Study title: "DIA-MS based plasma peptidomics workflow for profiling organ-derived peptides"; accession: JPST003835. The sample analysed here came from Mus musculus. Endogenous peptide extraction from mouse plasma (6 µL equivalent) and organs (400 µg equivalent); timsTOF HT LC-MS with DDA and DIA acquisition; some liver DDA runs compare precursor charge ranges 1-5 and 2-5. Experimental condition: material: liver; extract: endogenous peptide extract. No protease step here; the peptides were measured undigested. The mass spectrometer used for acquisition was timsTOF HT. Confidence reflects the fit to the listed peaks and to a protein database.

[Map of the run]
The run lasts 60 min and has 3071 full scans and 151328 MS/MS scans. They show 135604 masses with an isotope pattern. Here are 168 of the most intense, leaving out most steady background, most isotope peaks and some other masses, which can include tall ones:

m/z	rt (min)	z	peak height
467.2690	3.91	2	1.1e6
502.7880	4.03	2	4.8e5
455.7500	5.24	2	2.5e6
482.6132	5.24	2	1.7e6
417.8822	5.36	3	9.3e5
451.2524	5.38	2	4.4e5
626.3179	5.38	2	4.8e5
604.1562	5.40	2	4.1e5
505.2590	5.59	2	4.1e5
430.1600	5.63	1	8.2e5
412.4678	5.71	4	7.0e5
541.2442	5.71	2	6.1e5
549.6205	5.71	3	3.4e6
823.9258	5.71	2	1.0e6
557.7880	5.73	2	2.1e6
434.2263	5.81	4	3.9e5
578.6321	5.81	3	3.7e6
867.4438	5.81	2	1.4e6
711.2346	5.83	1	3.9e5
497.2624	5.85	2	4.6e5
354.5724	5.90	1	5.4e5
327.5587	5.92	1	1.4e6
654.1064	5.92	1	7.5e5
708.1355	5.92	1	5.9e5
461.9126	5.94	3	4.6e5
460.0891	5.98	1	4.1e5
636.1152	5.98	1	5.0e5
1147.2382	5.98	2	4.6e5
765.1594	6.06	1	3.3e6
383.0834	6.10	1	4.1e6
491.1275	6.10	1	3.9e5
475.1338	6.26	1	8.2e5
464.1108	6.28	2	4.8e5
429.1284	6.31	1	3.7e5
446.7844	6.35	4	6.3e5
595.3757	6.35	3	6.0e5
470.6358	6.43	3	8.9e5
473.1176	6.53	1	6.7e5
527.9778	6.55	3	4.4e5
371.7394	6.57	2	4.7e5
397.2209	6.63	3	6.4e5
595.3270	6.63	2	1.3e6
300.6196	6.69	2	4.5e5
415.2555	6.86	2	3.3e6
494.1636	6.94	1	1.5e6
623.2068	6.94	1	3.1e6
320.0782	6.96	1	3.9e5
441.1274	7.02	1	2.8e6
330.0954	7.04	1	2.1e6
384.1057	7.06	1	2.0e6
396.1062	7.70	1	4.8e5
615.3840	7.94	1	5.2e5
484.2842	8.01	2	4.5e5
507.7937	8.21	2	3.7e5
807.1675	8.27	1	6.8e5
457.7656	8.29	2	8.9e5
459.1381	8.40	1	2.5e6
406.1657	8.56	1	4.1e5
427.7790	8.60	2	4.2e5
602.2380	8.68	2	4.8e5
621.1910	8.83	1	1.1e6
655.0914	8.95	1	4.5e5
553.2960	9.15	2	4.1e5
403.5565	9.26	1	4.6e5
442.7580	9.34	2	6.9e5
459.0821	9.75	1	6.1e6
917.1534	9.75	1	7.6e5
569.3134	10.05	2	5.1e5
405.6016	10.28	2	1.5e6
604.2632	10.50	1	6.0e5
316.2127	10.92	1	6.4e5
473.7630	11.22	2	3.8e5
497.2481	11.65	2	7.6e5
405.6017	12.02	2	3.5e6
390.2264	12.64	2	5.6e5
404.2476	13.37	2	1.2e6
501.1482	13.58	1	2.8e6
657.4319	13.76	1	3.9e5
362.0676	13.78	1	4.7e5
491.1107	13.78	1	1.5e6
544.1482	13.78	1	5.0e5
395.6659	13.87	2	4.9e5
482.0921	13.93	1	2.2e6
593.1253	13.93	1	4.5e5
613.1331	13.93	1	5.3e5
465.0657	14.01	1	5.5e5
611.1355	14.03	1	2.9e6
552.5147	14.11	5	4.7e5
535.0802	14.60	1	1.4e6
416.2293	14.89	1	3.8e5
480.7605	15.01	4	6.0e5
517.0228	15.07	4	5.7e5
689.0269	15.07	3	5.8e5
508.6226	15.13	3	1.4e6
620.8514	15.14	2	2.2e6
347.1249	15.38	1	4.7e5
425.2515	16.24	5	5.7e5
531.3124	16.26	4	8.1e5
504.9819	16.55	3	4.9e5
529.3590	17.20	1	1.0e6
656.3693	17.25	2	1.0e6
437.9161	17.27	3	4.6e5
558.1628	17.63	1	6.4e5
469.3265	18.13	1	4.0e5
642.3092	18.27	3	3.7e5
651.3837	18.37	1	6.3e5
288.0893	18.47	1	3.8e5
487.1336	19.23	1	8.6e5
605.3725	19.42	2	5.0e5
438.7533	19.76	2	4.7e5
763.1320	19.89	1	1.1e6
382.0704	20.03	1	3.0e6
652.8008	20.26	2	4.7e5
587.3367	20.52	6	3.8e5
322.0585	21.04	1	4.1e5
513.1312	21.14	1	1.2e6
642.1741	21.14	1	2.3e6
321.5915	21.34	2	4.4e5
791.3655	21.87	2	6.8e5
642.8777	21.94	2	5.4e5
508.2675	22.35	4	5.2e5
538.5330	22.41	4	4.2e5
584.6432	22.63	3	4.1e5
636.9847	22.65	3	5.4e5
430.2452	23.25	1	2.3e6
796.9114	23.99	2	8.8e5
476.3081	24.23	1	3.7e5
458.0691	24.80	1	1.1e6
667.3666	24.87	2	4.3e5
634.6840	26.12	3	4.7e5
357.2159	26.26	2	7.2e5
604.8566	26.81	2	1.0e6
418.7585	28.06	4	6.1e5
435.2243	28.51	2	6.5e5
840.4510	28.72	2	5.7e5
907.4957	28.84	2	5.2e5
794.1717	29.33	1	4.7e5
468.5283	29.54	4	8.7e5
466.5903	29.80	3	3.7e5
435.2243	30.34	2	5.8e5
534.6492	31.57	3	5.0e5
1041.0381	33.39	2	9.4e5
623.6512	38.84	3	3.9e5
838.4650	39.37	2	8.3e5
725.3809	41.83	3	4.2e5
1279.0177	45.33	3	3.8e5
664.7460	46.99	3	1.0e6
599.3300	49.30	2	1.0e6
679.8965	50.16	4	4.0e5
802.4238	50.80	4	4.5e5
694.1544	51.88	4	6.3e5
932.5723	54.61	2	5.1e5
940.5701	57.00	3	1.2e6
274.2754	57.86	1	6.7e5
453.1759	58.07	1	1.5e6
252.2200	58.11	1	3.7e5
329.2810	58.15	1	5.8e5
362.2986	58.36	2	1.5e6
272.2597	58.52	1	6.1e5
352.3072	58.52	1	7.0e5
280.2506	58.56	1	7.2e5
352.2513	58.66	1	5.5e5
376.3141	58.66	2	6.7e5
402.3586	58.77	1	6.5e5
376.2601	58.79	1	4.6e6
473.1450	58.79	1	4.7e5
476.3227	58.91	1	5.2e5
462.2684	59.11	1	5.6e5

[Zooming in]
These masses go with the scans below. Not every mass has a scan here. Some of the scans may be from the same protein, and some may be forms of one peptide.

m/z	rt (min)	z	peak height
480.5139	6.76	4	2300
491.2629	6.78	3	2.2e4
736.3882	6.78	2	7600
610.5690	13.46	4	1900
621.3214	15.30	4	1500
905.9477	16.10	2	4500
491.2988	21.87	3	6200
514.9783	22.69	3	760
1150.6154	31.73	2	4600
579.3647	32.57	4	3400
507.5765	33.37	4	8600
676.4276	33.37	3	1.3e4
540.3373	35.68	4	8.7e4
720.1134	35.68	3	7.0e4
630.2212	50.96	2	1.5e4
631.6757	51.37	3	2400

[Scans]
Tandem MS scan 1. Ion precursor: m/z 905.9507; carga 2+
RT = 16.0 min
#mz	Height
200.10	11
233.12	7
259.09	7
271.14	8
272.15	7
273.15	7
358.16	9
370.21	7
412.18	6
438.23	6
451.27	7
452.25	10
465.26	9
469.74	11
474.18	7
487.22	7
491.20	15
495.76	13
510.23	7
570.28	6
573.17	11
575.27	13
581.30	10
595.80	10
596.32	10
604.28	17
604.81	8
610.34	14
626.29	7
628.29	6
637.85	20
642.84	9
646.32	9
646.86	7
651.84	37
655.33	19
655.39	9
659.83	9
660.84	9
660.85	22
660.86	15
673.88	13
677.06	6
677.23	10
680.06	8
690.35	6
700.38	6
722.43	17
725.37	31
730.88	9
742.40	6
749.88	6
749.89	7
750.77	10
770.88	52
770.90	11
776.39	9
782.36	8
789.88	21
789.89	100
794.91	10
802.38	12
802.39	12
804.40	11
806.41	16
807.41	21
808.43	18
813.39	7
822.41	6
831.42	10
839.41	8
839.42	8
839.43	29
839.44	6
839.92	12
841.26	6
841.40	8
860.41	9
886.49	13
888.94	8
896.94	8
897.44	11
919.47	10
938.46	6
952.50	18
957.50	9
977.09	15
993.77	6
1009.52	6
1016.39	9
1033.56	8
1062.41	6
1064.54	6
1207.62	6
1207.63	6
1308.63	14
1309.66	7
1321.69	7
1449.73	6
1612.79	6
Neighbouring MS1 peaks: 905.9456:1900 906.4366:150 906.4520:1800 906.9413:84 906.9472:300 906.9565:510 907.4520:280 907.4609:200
Best candidate: AQAPPKGASGSGPTIEEVD
Certainty: 99%
From: Heat shock 70 kDa protein 1B (Hspa1b, P17879)
What each peak is: 200.10 [b2], 233.12 [y2], 271.14 [b3], 451.27 [int PPKGA], 491.20 [y4], 570.28 [int PTIEE], 595.80 [b14-NH3²⁺], 604.28 [y5], 651.84 [b15-H2O²⁺], 660.85 [b15²⁺], 725.37 [b16²⁺], 770.88 [y16²⁺], 789.89 [b17²⁺], 802.38 [y7], 806.41 [y17²⁺], 808.43 [b9], 839.42 [b18²⁺], 839.92 [b18²⁺+i], 841.40 [y8-H2O], 896.94 [precursor-H2O²⁺], 897.44 [precursor-NH3²⁺], 952.50 [b11], 1009.52 [b12], 1207.62 [b14], 1449.73 [b16]

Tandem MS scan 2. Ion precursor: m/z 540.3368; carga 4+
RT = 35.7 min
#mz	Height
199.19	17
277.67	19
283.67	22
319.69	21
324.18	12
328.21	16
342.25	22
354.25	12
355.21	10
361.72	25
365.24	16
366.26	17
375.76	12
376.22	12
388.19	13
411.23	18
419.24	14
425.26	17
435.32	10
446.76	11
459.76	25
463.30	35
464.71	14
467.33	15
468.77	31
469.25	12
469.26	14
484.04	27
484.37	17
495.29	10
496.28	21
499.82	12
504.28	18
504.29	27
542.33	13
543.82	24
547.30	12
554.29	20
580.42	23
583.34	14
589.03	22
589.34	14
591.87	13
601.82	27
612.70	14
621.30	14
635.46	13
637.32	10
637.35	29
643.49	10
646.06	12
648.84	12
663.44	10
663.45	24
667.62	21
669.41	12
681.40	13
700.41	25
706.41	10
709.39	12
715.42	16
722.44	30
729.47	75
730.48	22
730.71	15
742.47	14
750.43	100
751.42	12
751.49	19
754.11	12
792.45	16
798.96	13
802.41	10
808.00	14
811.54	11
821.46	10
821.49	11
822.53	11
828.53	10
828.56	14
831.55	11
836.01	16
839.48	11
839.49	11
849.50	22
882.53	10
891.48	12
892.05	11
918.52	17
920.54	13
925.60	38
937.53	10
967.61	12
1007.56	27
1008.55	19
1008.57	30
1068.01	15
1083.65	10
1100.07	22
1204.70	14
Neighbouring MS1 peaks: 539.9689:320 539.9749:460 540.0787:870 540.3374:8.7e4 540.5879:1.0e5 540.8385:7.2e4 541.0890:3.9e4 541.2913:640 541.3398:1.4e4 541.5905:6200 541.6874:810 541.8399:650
Best candidate: LIPAPRGTGIVSAPVPKKLLM
Certainty: 90%
From: Small ribosomal subunit protein uS5 (Rps2, P25444)
What each peak is: 365.24 [y6²⁺], 376.22 [y3], 463.30 [y8²⁺], 542.33 [y10²⁺], 583.34 [y11-NH3²⁺], 591.87 [y11²⁺], 715.42 [b15²⁺], 729.47 [y6], 828.53 [y7], 882.53 [y17²⁺], 892.05 [b18²⁺], 925.60 [y8], 1083.65 [y10]

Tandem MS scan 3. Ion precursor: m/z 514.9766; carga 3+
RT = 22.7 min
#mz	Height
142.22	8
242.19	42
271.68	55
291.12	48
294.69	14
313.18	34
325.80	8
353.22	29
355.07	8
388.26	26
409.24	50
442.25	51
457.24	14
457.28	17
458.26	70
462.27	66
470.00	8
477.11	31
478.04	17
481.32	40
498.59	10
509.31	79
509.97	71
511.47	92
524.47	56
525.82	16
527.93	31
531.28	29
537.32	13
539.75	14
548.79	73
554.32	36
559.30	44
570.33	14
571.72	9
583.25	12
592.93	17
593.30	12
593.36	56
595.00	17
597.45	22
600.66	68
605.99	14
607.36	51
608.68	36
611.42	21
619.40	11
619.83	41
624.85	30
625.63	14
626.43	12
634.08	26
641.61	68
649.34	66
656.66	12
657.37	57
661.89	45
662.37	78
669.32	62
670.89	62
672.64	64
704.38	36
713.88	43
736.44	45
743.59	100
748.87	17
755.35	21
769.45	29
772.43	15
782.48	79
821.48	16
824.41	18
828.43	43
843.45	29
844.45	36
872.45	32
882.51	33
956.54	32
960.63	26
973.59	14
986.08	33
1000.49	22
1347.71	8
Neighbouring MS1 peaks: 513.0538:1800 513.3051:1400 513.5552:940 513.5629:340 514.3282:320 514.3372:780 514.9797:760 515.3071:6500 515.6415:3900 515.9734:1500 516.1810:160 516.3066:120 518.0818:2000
Best candidate: ARTQLSWLKKQLA
Certainty: 99%
From: Tartrate-resistant acid phosphatase type 5 (Acp5, Q05117)
What each peak is: 457.24 [b4], 509.31 [precursor-NH3³⁺], 570.33 [b5], 657.37 [b6], 661.89 [b11-H2O²⁺], 662.37 [b11-NH3²⁺], 670.89 [b11²⁺], 736.44 [y12²⁺], 843.45 [b7], 956.54 [b8], 973.59 [y8]

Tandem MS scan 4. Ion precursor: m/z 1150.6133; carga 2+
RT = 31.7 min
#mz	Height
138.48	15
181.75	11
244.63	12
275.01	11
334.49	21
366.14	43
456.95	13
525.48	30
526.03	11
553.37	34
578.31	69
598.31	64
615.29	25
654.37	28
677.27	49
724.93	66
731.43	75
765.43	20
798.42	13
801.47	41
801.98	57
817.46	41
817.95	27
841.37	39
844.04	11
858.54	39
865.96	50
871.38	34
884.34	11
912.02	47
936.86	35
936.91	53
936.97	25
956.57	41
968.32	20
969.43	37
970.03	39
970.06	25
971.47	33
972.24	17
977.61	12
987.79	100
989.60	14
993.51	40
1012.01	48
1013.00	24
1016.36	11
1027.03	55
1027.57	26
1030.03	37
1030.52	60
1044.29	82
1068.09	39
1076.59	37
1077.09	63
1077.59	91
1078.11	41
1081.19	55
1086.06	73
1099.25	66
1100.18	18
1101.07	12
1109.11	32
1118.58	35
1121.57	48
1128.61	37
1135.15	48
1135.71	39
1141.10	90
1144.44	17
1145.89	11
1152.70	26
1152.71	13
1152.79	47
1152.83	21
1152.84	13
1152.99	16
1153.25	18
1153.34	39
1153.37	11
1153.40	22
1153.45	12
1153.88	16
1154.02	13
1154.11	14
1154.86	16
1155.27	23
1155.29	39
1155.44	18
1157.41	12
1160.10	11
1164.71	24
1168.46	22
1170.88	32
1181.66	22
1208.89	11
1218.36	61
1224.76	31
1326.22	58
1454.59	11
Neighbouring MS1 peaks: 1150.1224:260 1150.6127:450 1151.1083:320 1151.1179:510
Best candidate: no peptide assigned

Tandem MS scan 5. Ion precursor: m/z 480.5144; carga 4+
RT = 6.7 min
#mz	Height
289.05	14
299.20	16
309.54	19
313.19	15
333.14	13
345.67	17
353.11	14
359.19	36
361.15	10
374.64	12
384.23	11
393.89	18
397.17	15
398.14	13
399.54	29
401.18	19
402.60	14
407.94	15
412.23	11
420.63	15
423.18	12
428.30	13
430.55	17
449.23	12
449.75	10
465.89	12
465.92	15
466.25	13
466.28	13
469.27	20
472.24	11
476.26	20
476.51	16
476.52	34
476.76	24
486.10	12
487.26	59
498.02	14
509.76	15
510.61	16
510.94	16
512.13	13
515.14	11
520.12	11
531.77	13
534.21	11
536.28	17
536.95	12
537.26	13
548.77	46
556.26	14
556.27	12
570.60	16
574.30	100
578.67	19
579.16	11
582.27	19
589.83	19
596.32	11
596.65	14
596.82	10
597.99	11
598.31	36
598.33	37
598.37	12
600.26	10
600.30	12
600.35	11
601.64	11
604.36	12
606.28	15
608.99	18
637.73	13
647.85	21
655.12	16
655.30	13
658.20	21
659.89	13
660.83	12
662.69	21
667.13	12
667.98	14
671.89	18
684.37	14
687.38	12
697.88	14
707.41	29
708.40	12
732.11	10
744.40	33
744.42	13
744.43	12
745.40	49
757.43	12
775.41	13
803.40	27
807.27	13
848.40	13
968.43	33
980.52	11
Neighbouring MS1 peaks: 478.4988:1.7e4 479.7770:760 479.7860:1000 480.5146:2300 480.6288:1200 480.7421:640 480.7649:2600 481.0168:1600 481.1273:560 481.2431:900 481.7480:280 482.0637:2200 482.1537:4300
Best candidate: KGKPDVVVKEDEEYKR
Certainty: 90%
From: Acetyl-CoA acetyltransferase, mitochondrial (Acat1, Q8QZT1)
What each peak is: 313.19 [b6²⁺], 466.28 [y3], 476.26 [precursor-NH3⁴⁺], 476.51 [precursor-NH3⁴⁺+i], 548.77 [y8²⁺], 589.83 [b11-NH3²⁺], 598.31 [y9²⁺], 598.33 [b11²⁺], 647.85 [y10²⁺], 707.41 [b7-NH3], 803.40 [y13²⁺], 968.43 [y7]

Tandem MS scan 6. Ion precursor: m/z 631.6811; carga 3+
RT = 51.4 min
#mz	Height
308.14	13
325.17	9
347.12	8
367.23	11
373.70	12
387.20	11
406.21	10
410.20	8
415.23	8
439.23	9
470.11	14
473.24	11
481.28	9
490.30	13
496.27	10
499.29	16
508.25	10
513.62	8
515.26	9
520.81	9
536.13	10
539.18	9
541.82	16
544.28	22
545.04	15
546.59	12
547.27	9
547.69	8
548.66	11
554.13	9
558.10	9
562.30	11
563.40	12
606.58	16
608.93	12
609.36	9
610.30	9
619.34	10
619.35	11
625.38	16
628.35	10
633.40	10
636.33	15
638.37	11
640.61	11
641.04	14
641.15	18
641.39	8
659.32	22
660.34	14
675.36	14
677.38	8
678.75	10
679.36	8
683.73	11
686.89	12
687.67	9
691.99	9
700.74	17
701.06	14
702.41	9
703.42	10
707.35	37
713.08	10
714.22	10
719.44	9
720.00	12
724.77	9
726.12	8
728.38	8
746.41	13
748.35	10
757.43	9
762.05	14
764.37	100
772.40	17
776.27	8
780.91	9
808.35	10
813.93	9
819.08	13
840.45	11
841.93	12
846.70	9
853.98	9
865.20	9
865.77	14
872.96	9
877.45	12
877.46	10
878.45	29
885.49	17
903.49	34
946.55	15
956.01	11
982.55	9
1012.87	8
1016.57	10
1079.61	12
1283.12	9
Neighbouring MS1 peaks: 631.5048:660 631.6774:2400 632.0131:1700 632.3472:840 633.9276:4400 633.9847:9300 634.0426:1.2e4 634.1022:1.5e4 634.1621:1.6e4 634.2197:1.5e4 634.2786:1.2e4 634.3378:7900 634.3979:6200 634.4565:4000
Best candidate: AGIGTVFGSLIIGYARNPS
Certainty: 90%
From: ATP synthase F(0) complex subunit C1, mitochondrial (Atp5mc1, Q9CR84) (or a close relative)
What each peak is: 439.23 [y8²⁺], 473.24 [y4], 481.28 [b6-H2O], 499.29 [b6], 544.28 [y5], 628.35 [b7-H2O], 707.35 [y6], 764.37 [y7], 772.40 [b9-H2O], 877.45 [y8], 885.49 [b10-H2O], 903.49 [b10], 1016.57 [b11]

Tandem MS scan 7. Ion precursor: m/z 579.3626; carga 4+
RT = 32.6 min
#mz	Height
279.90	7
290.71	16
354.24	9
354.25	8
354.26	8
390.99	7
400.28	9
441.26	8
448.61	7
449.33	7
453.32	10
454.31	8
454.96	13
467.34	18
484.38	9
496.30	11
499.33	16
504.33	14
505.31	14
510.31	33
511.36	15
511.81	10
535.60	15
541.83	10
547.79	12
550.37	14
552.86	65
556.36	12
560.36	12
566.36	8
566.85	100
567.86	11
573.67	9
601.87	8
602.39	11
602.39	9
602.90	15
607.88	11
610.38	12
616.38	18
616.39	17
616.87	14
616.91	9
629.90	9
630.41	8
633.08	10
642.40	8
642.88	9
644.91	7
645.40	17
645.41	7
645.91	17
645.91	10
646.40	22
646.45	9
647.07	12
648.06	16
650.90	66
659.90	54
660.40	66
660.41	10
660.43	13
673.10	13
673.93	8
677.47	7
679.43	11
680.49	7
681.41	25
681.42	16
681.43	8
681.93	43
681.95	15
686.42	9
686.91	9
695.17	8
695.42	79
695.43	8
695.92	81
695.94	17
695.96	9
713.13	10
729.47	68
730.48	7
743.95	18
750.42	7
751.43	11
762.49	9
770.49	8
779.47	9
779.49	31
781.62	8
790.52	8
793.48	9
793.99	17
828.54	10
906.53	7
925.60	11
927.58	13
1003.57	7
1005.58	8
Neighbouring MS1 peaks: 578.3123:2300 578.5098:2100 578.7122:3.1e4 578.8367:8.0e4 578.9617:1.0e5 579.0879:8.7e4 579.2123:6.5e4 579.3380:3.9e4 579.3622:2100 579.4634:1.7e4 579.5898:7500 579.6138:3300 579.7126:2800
Compared with scan 2, the neutral mass is about 156.10 Da heavier. Shared peaks include scan 2's y6, y7 and y8. Shifted by that mass, divided by the ion's charge: scan 2's b15²⁺ to 793.48 (b16²⁺ here).
Best candidate: RLIPAPRGTGIVSAPVPKKLLM
Certainty: 90%
From: Small ribosomal subunit protein uS5 (Rps2, P25444)
What each peak is: 453.32 [int VPKK], 467.34 [int PKKL], 496.30 [b15³⁺], 504.33 [y4], 510.31 [b10²⁺], 550.37 [int PVPKK], 566.85 [b11²⁺], 607.88 [b12-NH3²⁺], 616.38 [b12²⁺], 630.41 [b6-H2O], 647.07 [b19³⁺], 650.90 [b13-H2O²⁺], 659.90 [b13²⁺], 660.40 [b13²⁺+i], 686.42 [b14-H2O²⁺], 686.91 [b14-NH3²⁺], 695.42 [b14²⁺], 695.92 [b14²⁺+i], 729.47 [y6], 743.95 [b15²⁺], 793.48 [b16²⁺], 793.99 [b16²⁺+i], 828.54 [y7], 925.60 [y8]

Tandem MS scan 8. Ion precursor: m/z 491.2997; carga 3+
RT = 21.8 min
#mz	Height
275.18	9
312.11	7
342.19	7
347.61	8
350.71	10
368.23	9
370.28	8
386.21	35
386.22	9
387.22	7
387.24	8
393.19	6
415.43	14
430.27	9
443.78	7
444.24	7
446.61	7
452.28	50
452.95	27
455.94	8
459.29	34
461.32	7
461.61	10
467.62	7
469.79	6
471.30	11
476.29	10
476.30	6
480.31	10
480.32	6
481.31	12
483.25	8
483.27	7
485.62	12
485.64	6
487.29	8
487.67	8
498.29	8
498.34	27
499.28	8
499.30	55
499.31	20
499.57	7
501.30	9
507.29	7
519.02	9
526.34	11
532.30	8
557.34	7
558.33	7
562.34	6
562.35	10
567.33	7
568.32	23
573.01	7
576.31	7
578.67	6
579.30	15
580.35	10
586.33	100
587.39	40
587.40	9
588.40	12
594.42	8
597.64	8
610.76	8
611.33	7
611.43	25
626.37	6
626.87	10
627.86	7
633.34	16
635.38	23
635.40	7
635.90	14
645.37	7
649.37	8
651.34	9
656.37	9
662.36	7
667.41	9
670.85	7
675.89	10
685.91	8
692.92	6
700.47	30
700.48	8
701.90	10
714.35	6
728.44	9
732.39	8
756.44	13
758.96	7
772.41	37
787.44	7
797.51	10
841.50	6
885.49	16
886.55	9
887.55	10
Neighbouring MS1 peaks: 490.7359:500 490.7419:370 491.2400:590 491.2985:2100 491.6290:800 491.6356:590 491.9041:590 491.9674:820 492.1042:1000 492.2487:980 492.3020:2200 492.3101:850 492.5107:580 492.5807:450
Compared with scan 3, the neutral mass is about 71.03 Da lighter. Shifted by that mass: that scan's b4 to 386.21 (b3 here), b5 to 499.30 (b4 here), b6 to 586.33 (b5 here), b7 to 772.41 (b6 here), b8 to 885.49 (b7 here).
Best candidate: RTQLSWLKKQLA
Certainty: 99%
From: Tartrate-resistant acid phosphatase type 5 (Acp5, Q05117)
What each peak is: 370.28 [int LKK], 386.21 [b3], 443.78 [y7²⁺], 459.29 [y4], 471.30 [a4], 485.62 [precursor-NH3³⁺], 487.29 [y8²⁺], 498.29 [b8-H2O²⁺], 498.34 [int LKKQ], 499.30 [b4], 562.34 [b9-H2O²⁺], 568.32 [b5-H2O], 586.33 [b5], 587.39 [y5], 626.37 [b10-H2O²⁺], 635.38 [b10²⁺], 649.37 [y11-H2O²⁺], 700.47 [y6], 772.41 [b6], 885.49 [b7], 886.55 [y7]

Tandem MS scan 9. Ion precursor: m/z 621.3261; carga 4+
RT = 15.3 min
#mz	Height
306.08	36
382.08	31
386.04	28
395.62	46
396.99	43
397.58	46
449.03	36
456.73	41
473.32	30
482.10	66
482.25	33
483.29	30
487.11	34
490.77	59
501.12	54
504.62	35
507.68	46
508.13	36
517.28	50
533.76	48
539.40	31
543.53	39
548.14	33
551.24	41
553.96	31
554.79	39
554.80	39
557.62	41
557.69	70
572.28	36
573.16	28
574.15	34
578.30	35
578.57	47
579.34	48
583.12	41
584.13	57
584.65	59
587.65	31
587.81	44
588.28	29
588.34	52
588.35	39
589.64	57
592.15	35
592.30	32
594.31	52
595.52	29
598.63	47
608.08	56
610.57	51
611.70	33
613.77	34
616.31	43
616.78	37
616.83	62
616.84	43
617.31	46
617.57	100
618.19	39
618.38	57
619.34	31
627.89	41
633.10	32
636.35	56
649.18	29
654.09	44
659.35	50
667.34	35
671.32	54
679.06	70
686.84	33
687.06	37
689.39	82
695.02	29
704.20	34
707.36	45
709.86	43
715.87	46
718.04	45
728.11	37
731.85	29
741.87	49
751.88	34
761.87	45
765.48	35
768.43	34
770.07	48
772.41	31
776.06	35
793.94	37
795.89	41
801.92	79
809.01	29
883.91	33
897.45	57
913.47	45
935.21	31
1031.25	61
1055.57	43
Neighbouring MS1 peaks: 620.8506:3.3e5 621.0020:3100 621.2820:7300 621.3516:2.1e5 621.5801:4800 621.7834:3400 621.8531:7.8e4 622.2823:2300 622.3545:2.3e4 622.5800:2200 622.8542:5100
Best candidate: SVQLMERRMDKAGQYTDKGLR
Certainty: 90%
From: Complement C3 (C3, P01027)
What each peak is: 473.32 [y4], 482.25 [y8-NH3²⁺], 490.77 [y8²⁺], 554.79 [y10²⁺], 588.34 [y5], 598.63 [b15³⁺], 616.83 [precursor-H2O⁴⁺], 667.34 [y12-H2O²⁺], 689.39 [y6], 741.87 [y13²⁺], 751.88 [b13²⁺], 770.07 [b20³⁺], 897.45 [b15²⁺]

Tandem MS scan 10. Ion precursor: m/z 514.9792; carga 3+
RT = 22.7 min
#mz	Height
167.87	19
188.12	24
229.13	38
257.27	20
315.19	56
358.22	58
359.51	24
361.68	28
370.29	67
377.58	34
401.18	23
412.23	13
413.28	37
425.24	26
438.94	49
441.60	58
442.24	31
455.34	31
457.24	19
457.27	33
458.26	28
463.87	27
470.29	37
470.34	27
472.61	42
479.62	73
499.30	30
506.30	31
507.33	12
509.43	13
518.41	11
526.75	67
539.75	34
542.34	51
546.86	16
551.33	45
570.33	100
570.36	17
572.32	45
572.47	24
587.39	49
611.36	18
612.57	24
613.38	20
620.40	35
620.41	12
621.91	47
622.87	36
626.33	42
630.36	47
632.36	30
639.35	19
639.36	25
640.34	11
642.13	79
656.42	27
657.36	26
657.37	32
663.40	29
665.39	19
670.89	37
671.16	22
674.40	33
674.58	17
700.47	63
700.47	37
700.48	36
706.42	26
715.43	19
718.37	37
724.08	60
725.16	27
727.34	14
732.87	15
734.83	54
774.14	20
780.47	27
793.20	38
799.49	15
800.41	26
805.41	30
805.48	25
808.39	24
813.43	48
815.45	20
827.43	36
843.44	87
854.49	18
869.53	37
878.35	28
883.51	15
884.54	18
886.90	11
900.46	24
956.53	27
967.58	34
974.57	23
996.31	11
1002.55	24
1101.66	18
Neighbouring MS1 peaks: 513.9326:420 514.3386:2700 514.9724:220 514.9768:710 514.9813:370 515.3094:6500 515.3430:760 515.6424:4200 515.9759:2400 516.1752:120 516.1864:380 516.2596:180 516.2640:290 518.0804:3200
The same precursor as scan 3 and at about the same time. The peaks in common include that scan's b5, b6, b7, b8 and b11²⁺.
Best candidate: ARTQLSWLKKQLA
Certainty: 99%
From: Tartrate-resistant acid phosphatase type 5 (Acp5, Q05117)
What each peak is: 229.13 [b4²⁺], 542.34 [a5], 570.33 [b5], 570.36 [y5-NH3], 587.39 [y5], 639.35 [b6-H2O], 640.34 [b6-NH3], 657.37 [b6], 670.89 [b11²⁺], 700.47 [y6], 815.45 [a7], 843.44 [b7], 869.53 [y7-NH3], 956.53 [b8]

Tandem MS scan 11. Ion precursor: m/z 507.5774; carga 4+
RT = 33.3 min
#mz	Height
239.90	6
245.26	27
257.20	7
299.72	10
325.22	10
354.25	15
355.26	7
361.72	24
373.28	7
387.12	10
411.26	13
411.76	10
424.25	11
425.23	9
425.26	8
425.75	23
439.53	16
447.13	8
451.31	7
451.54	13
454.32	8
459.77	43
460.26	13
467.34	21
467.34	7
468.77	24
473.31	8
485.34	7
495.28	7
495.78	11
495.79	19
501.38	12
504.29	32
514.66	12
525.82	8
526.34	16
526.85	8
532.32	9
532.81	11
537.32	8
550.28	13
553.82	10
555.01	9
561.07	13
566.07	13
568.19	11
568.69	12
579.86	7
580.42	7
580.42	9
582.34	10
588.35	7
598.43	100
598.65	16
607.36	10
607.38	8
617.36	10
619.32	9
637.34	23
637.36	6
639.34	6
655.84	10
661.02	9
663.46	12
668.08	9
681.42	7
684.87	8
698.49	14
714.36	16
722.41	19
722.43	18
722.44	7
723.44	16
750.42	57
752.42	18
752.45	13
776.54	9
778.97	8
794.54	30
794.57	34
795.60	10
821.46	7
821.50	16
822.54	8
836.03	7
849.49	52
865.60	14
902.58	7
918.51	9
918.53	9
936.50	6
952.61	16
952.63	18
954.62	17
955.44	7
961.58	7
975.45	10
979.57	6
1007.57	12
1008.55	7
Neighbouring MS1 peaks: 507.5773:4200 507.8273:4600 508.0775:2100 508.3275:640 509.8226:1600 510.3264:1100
Relative to scan 2, the neutral mass is about 131.04 Da lighter. Moved by the same mass, divided by the ion's charge: scan 2's y6 to 598.43 (y5 here), y6²⁺ to 299.72 (y5²⁺ here), y8 to 794.54 (y7 here), y10 to 952.61 (y9 here), y11²⁺ to 526.34 (y10²⁺ here).
Best candidate: LIPAPRGTGIVSAPVPKKLL
Certainty: 90%
From: Small ribosomal subunit protein uS5 (Rps2, P25444)
What each peak is: 299.72 [y5²⁺], 373.28 [y3], 501.38 [y4], 526.34 [y10²⁺], 568.69 [y17³⁺], 598.43 [y5], 617.36 [b13²⁺], 681.42 [y14-H2O²⁺], 794.54 [y7], 865.60 [y8], 952.61 [y9]

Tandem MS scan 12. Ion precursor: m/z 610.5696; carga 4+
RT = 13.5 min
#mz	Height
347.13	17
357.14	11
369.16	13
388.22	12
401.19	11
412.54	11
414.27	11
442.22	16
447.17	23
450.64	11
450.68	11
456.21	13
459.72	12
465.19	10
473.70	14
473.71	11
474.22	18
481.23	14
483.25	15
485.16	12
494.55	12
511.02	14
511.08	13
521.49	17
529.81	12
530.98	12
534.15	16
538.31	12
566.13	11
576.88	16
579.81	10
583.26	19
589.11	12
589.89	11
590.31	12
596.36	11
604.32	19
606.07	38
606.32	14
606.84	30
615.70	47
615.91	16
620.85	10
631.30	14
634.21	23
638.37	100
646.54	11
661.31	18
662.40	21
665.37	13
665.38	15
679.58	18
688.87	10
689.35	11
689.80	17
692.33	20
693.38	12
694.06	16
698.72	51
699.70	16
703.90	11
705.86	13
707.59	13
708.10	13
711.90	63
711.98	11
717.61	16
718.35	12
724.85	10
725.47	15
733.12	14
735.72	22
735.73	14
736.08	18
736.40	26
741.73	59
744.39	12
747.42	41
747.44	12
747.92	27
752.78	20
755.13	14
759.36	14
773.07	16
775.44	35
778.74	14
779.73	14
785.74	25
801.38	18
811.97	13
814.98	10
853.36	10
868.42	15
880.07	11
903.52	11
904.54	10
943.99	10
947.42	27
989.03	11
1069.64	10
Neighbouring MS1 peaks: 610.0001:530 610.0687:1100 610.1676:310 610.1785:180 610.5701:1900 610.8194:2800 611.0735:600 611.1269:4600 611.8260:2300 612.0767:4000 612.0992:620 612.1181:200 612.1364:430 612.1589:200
Best candidate: SEETKQNEAFSLTAKGKGRGTLS
Certainty: 99%
From: Complement C3 (C3, P01027)
What each peak is: 388.22 [y8²⁺], 447.17 [b4], 465.19 [b8-NH3²⁺], 473.71 [b8²⁺], 529.81 [y11-NH3²⁺], 538.31 [y11²⁺], 590.31 [y6], 606.07 [precursor-H2O⁴⁺], 606.32 [precursor-NH3⁴⁺], 638.37 [y13²⁺], 698.72 [y20³⁺], 711.90 [y14²⁺], 741.73 [y21³⁺], 747.42 [y15²⁺], 775.44 [y8], 778.74 [b22³⁺], 903.52 [y9]

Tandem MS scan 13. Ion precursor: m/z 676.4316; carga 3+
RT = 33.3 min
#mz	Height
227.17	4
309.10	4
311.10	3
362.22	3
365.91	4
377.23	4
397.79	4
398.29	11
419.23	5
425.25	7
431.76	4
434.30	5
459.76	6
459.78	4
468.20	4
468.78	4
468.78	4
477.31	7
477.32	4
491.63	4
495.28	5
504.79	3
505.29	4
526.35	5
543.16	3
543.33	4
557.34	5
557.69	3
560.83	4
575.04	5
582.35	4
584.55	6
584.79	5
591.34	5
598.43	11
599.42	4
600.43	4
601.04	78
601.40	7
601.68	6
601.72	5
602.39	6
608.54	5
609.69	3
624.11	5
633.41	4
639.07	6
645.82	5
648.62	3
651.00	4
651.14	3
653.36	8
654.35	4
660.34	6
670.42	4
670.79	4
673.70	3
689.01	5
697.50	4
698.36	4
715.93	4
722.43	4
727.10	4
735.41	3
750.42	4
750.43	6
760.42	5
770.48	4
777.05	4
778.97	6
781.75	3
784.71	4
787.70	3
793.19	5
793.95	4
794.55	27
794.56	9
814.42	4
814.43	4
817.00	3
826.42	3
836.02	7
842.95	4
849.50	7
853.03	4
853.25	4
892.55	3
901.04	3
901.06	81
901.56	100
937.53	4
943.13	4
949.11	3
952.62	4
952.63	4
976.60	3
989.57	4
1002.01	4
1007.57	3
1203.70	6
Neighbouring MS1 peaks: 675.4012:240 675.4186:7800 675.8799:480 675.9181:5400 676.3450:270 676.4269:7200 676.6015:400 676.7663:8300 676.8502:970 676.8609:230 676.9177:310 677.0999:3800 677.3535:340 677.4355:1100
The same neutral mass as scan 11, in a different charge state and at about the same time. Shared peaks include scan 11's y5, y7, y9 and y10²⁺.
Best candidate: LIPAPRGTGIVSAPVPKKLL
Certainty: 90%
From: Small ribosomal subunit protein uS5 (Rps2, P25444)
What each peak is: 227.17 [b2], 526.35 [y10²⁺], 598.43 [y5], 601.04 [y18³⁺], 602.39 [y12-H2O²⁺], 670.42 [precursor-H2O³⁺], 697.50 [y6], 794.55 [y7], 817.00 [y16²⁺], 892.55 [y18-NH3²⁺], 901.06 [y18²⁺], 901.56 [y18²⁺+i], 952.62 [y9], 976.60 [b10]

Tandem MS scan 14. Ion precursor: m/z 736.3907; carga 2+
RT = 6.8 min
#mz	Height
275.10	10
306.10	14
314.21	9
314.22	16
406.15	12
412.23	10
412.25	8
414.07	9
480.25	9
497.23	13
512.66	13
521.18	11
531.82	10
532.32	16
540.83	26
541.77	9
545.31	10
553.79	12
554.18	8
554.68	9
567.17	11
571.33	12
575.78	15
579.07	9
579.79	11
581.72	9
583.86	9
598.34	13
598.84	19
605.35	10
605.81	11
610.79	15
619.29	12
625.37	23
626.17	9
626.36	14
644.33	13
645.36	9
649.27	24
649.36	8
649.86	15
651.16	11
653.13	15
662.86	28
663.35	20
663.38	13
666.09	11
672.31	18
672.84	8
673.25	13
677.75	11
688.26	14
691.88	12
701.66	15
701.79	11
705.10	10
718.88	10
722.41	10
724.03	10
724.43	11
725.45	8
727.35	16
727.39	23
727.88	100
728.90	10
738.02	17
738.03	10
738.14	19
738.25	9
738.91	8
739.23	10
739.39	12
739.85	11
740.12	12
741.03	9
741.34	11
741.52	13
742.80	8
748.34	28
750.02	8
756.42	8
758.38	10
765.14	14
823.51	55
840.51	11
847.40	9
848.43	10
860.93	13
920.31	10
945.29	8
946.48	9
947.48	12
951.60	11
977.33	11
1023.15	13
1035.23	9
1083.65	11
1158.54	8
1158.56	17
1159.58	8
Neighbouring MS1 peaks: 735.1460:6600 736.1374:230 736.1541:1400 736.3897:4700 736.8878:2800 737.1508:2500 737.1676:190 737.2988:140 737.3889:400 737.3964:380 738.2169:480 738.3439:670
Best candidate: KGKPDVVVKEDEE
Certainty: 99%
From: Acetyl-CoA acetyltransferase, mitochondrial (Acat1, Q8QZT1)
What each peak is: 314.22 [b3], 412.25 [b8²⁺], 521.18 [y4], 531.82 [b10-H2O²⁺], 540.83 [b10²⁺], 579.79 [y10²⁺], 598.34 [b11²⁺], 598.84 [b11²⁺+i], 625.37 [b6], 649.27 [y5], 662.86 [b12²⁺], 724.43 [b7], 727.39 [precursor-H2O²⁺], 727.88 [precursor-NH3²⁺], 748.34 [y6], 823.51 [b8], 847.40 [y7], 946.48 [y8], 951.60 [b9], 1158.56 [y10]

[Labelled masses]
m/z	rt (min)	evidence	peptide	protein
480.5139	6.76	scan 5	KGKPDVVVKEDEEYKR	Acat1
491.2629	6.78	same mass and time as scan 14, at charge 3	KGKPDVVVKEDEE	Acat1
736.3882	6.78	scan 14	KGKPDVVVKEDEE	Acat1
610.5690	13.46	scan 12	SEETKQNEAFSLTAKGKGRGTLS	C3
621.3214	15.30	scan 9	SVQLMERRMDKAGQYTDKGLR	C3
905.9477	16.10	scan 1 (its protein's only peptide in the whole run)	AQAPPKGASGSGPTIEEVD	Hspa1b (rests on one peptide)
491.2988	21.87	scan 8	RTQLSWLKKQLA	Acp5
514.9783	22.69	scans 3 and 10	ARTQLSWLKKQLA	Acp5
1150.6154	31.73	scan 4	unassigned	-
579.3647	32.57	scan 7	RLIPAPRGTGIVSAPVPKKLLM	Rps2
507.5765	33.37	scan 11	LIPAPRGTGIVSAPVPKKLL	Rps2
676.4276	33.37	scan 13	LIPAPRGTGIVSAPVPKKLL	Rps2
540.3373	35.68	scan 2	LIPAPRGTGIVSAPVPKKLLM	Rps2
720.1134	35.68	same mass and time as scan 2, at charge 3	LIPAPRGTGIVSAPVPKKLLM	Rps2
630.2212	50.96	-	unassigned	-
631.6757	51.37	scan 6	AGIGTVFGSLIIGYARNPS	Atp5mc1 (or a close relative)

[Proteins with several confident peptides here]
- Scans 2, 7, 11 and 13: 3 peptides of Small ribosomal subunit protein uS5 (Rps2, P25444). These scans cover residues 194-215 of its 293 residues.
- Scans 3, 8 and 10: 2 peptides of Tartrate-resistant acid phosphatase type 5 (Acp5, Q05117). These scans cover residues 183-195 of its 327 residues.
- Scans 5 and 14: 2 peptides of Acetyl-CoA acetyltransferase, mitochondrial (Acat1, Q8QZT1). These scans cover residues 240-255 of its 424 residues.
- Scans 9 and 12: 2 peptides of Complement C3 (C3, P01027). These scans cover residues 671-691 and 1321-1343 of its 1663 residues.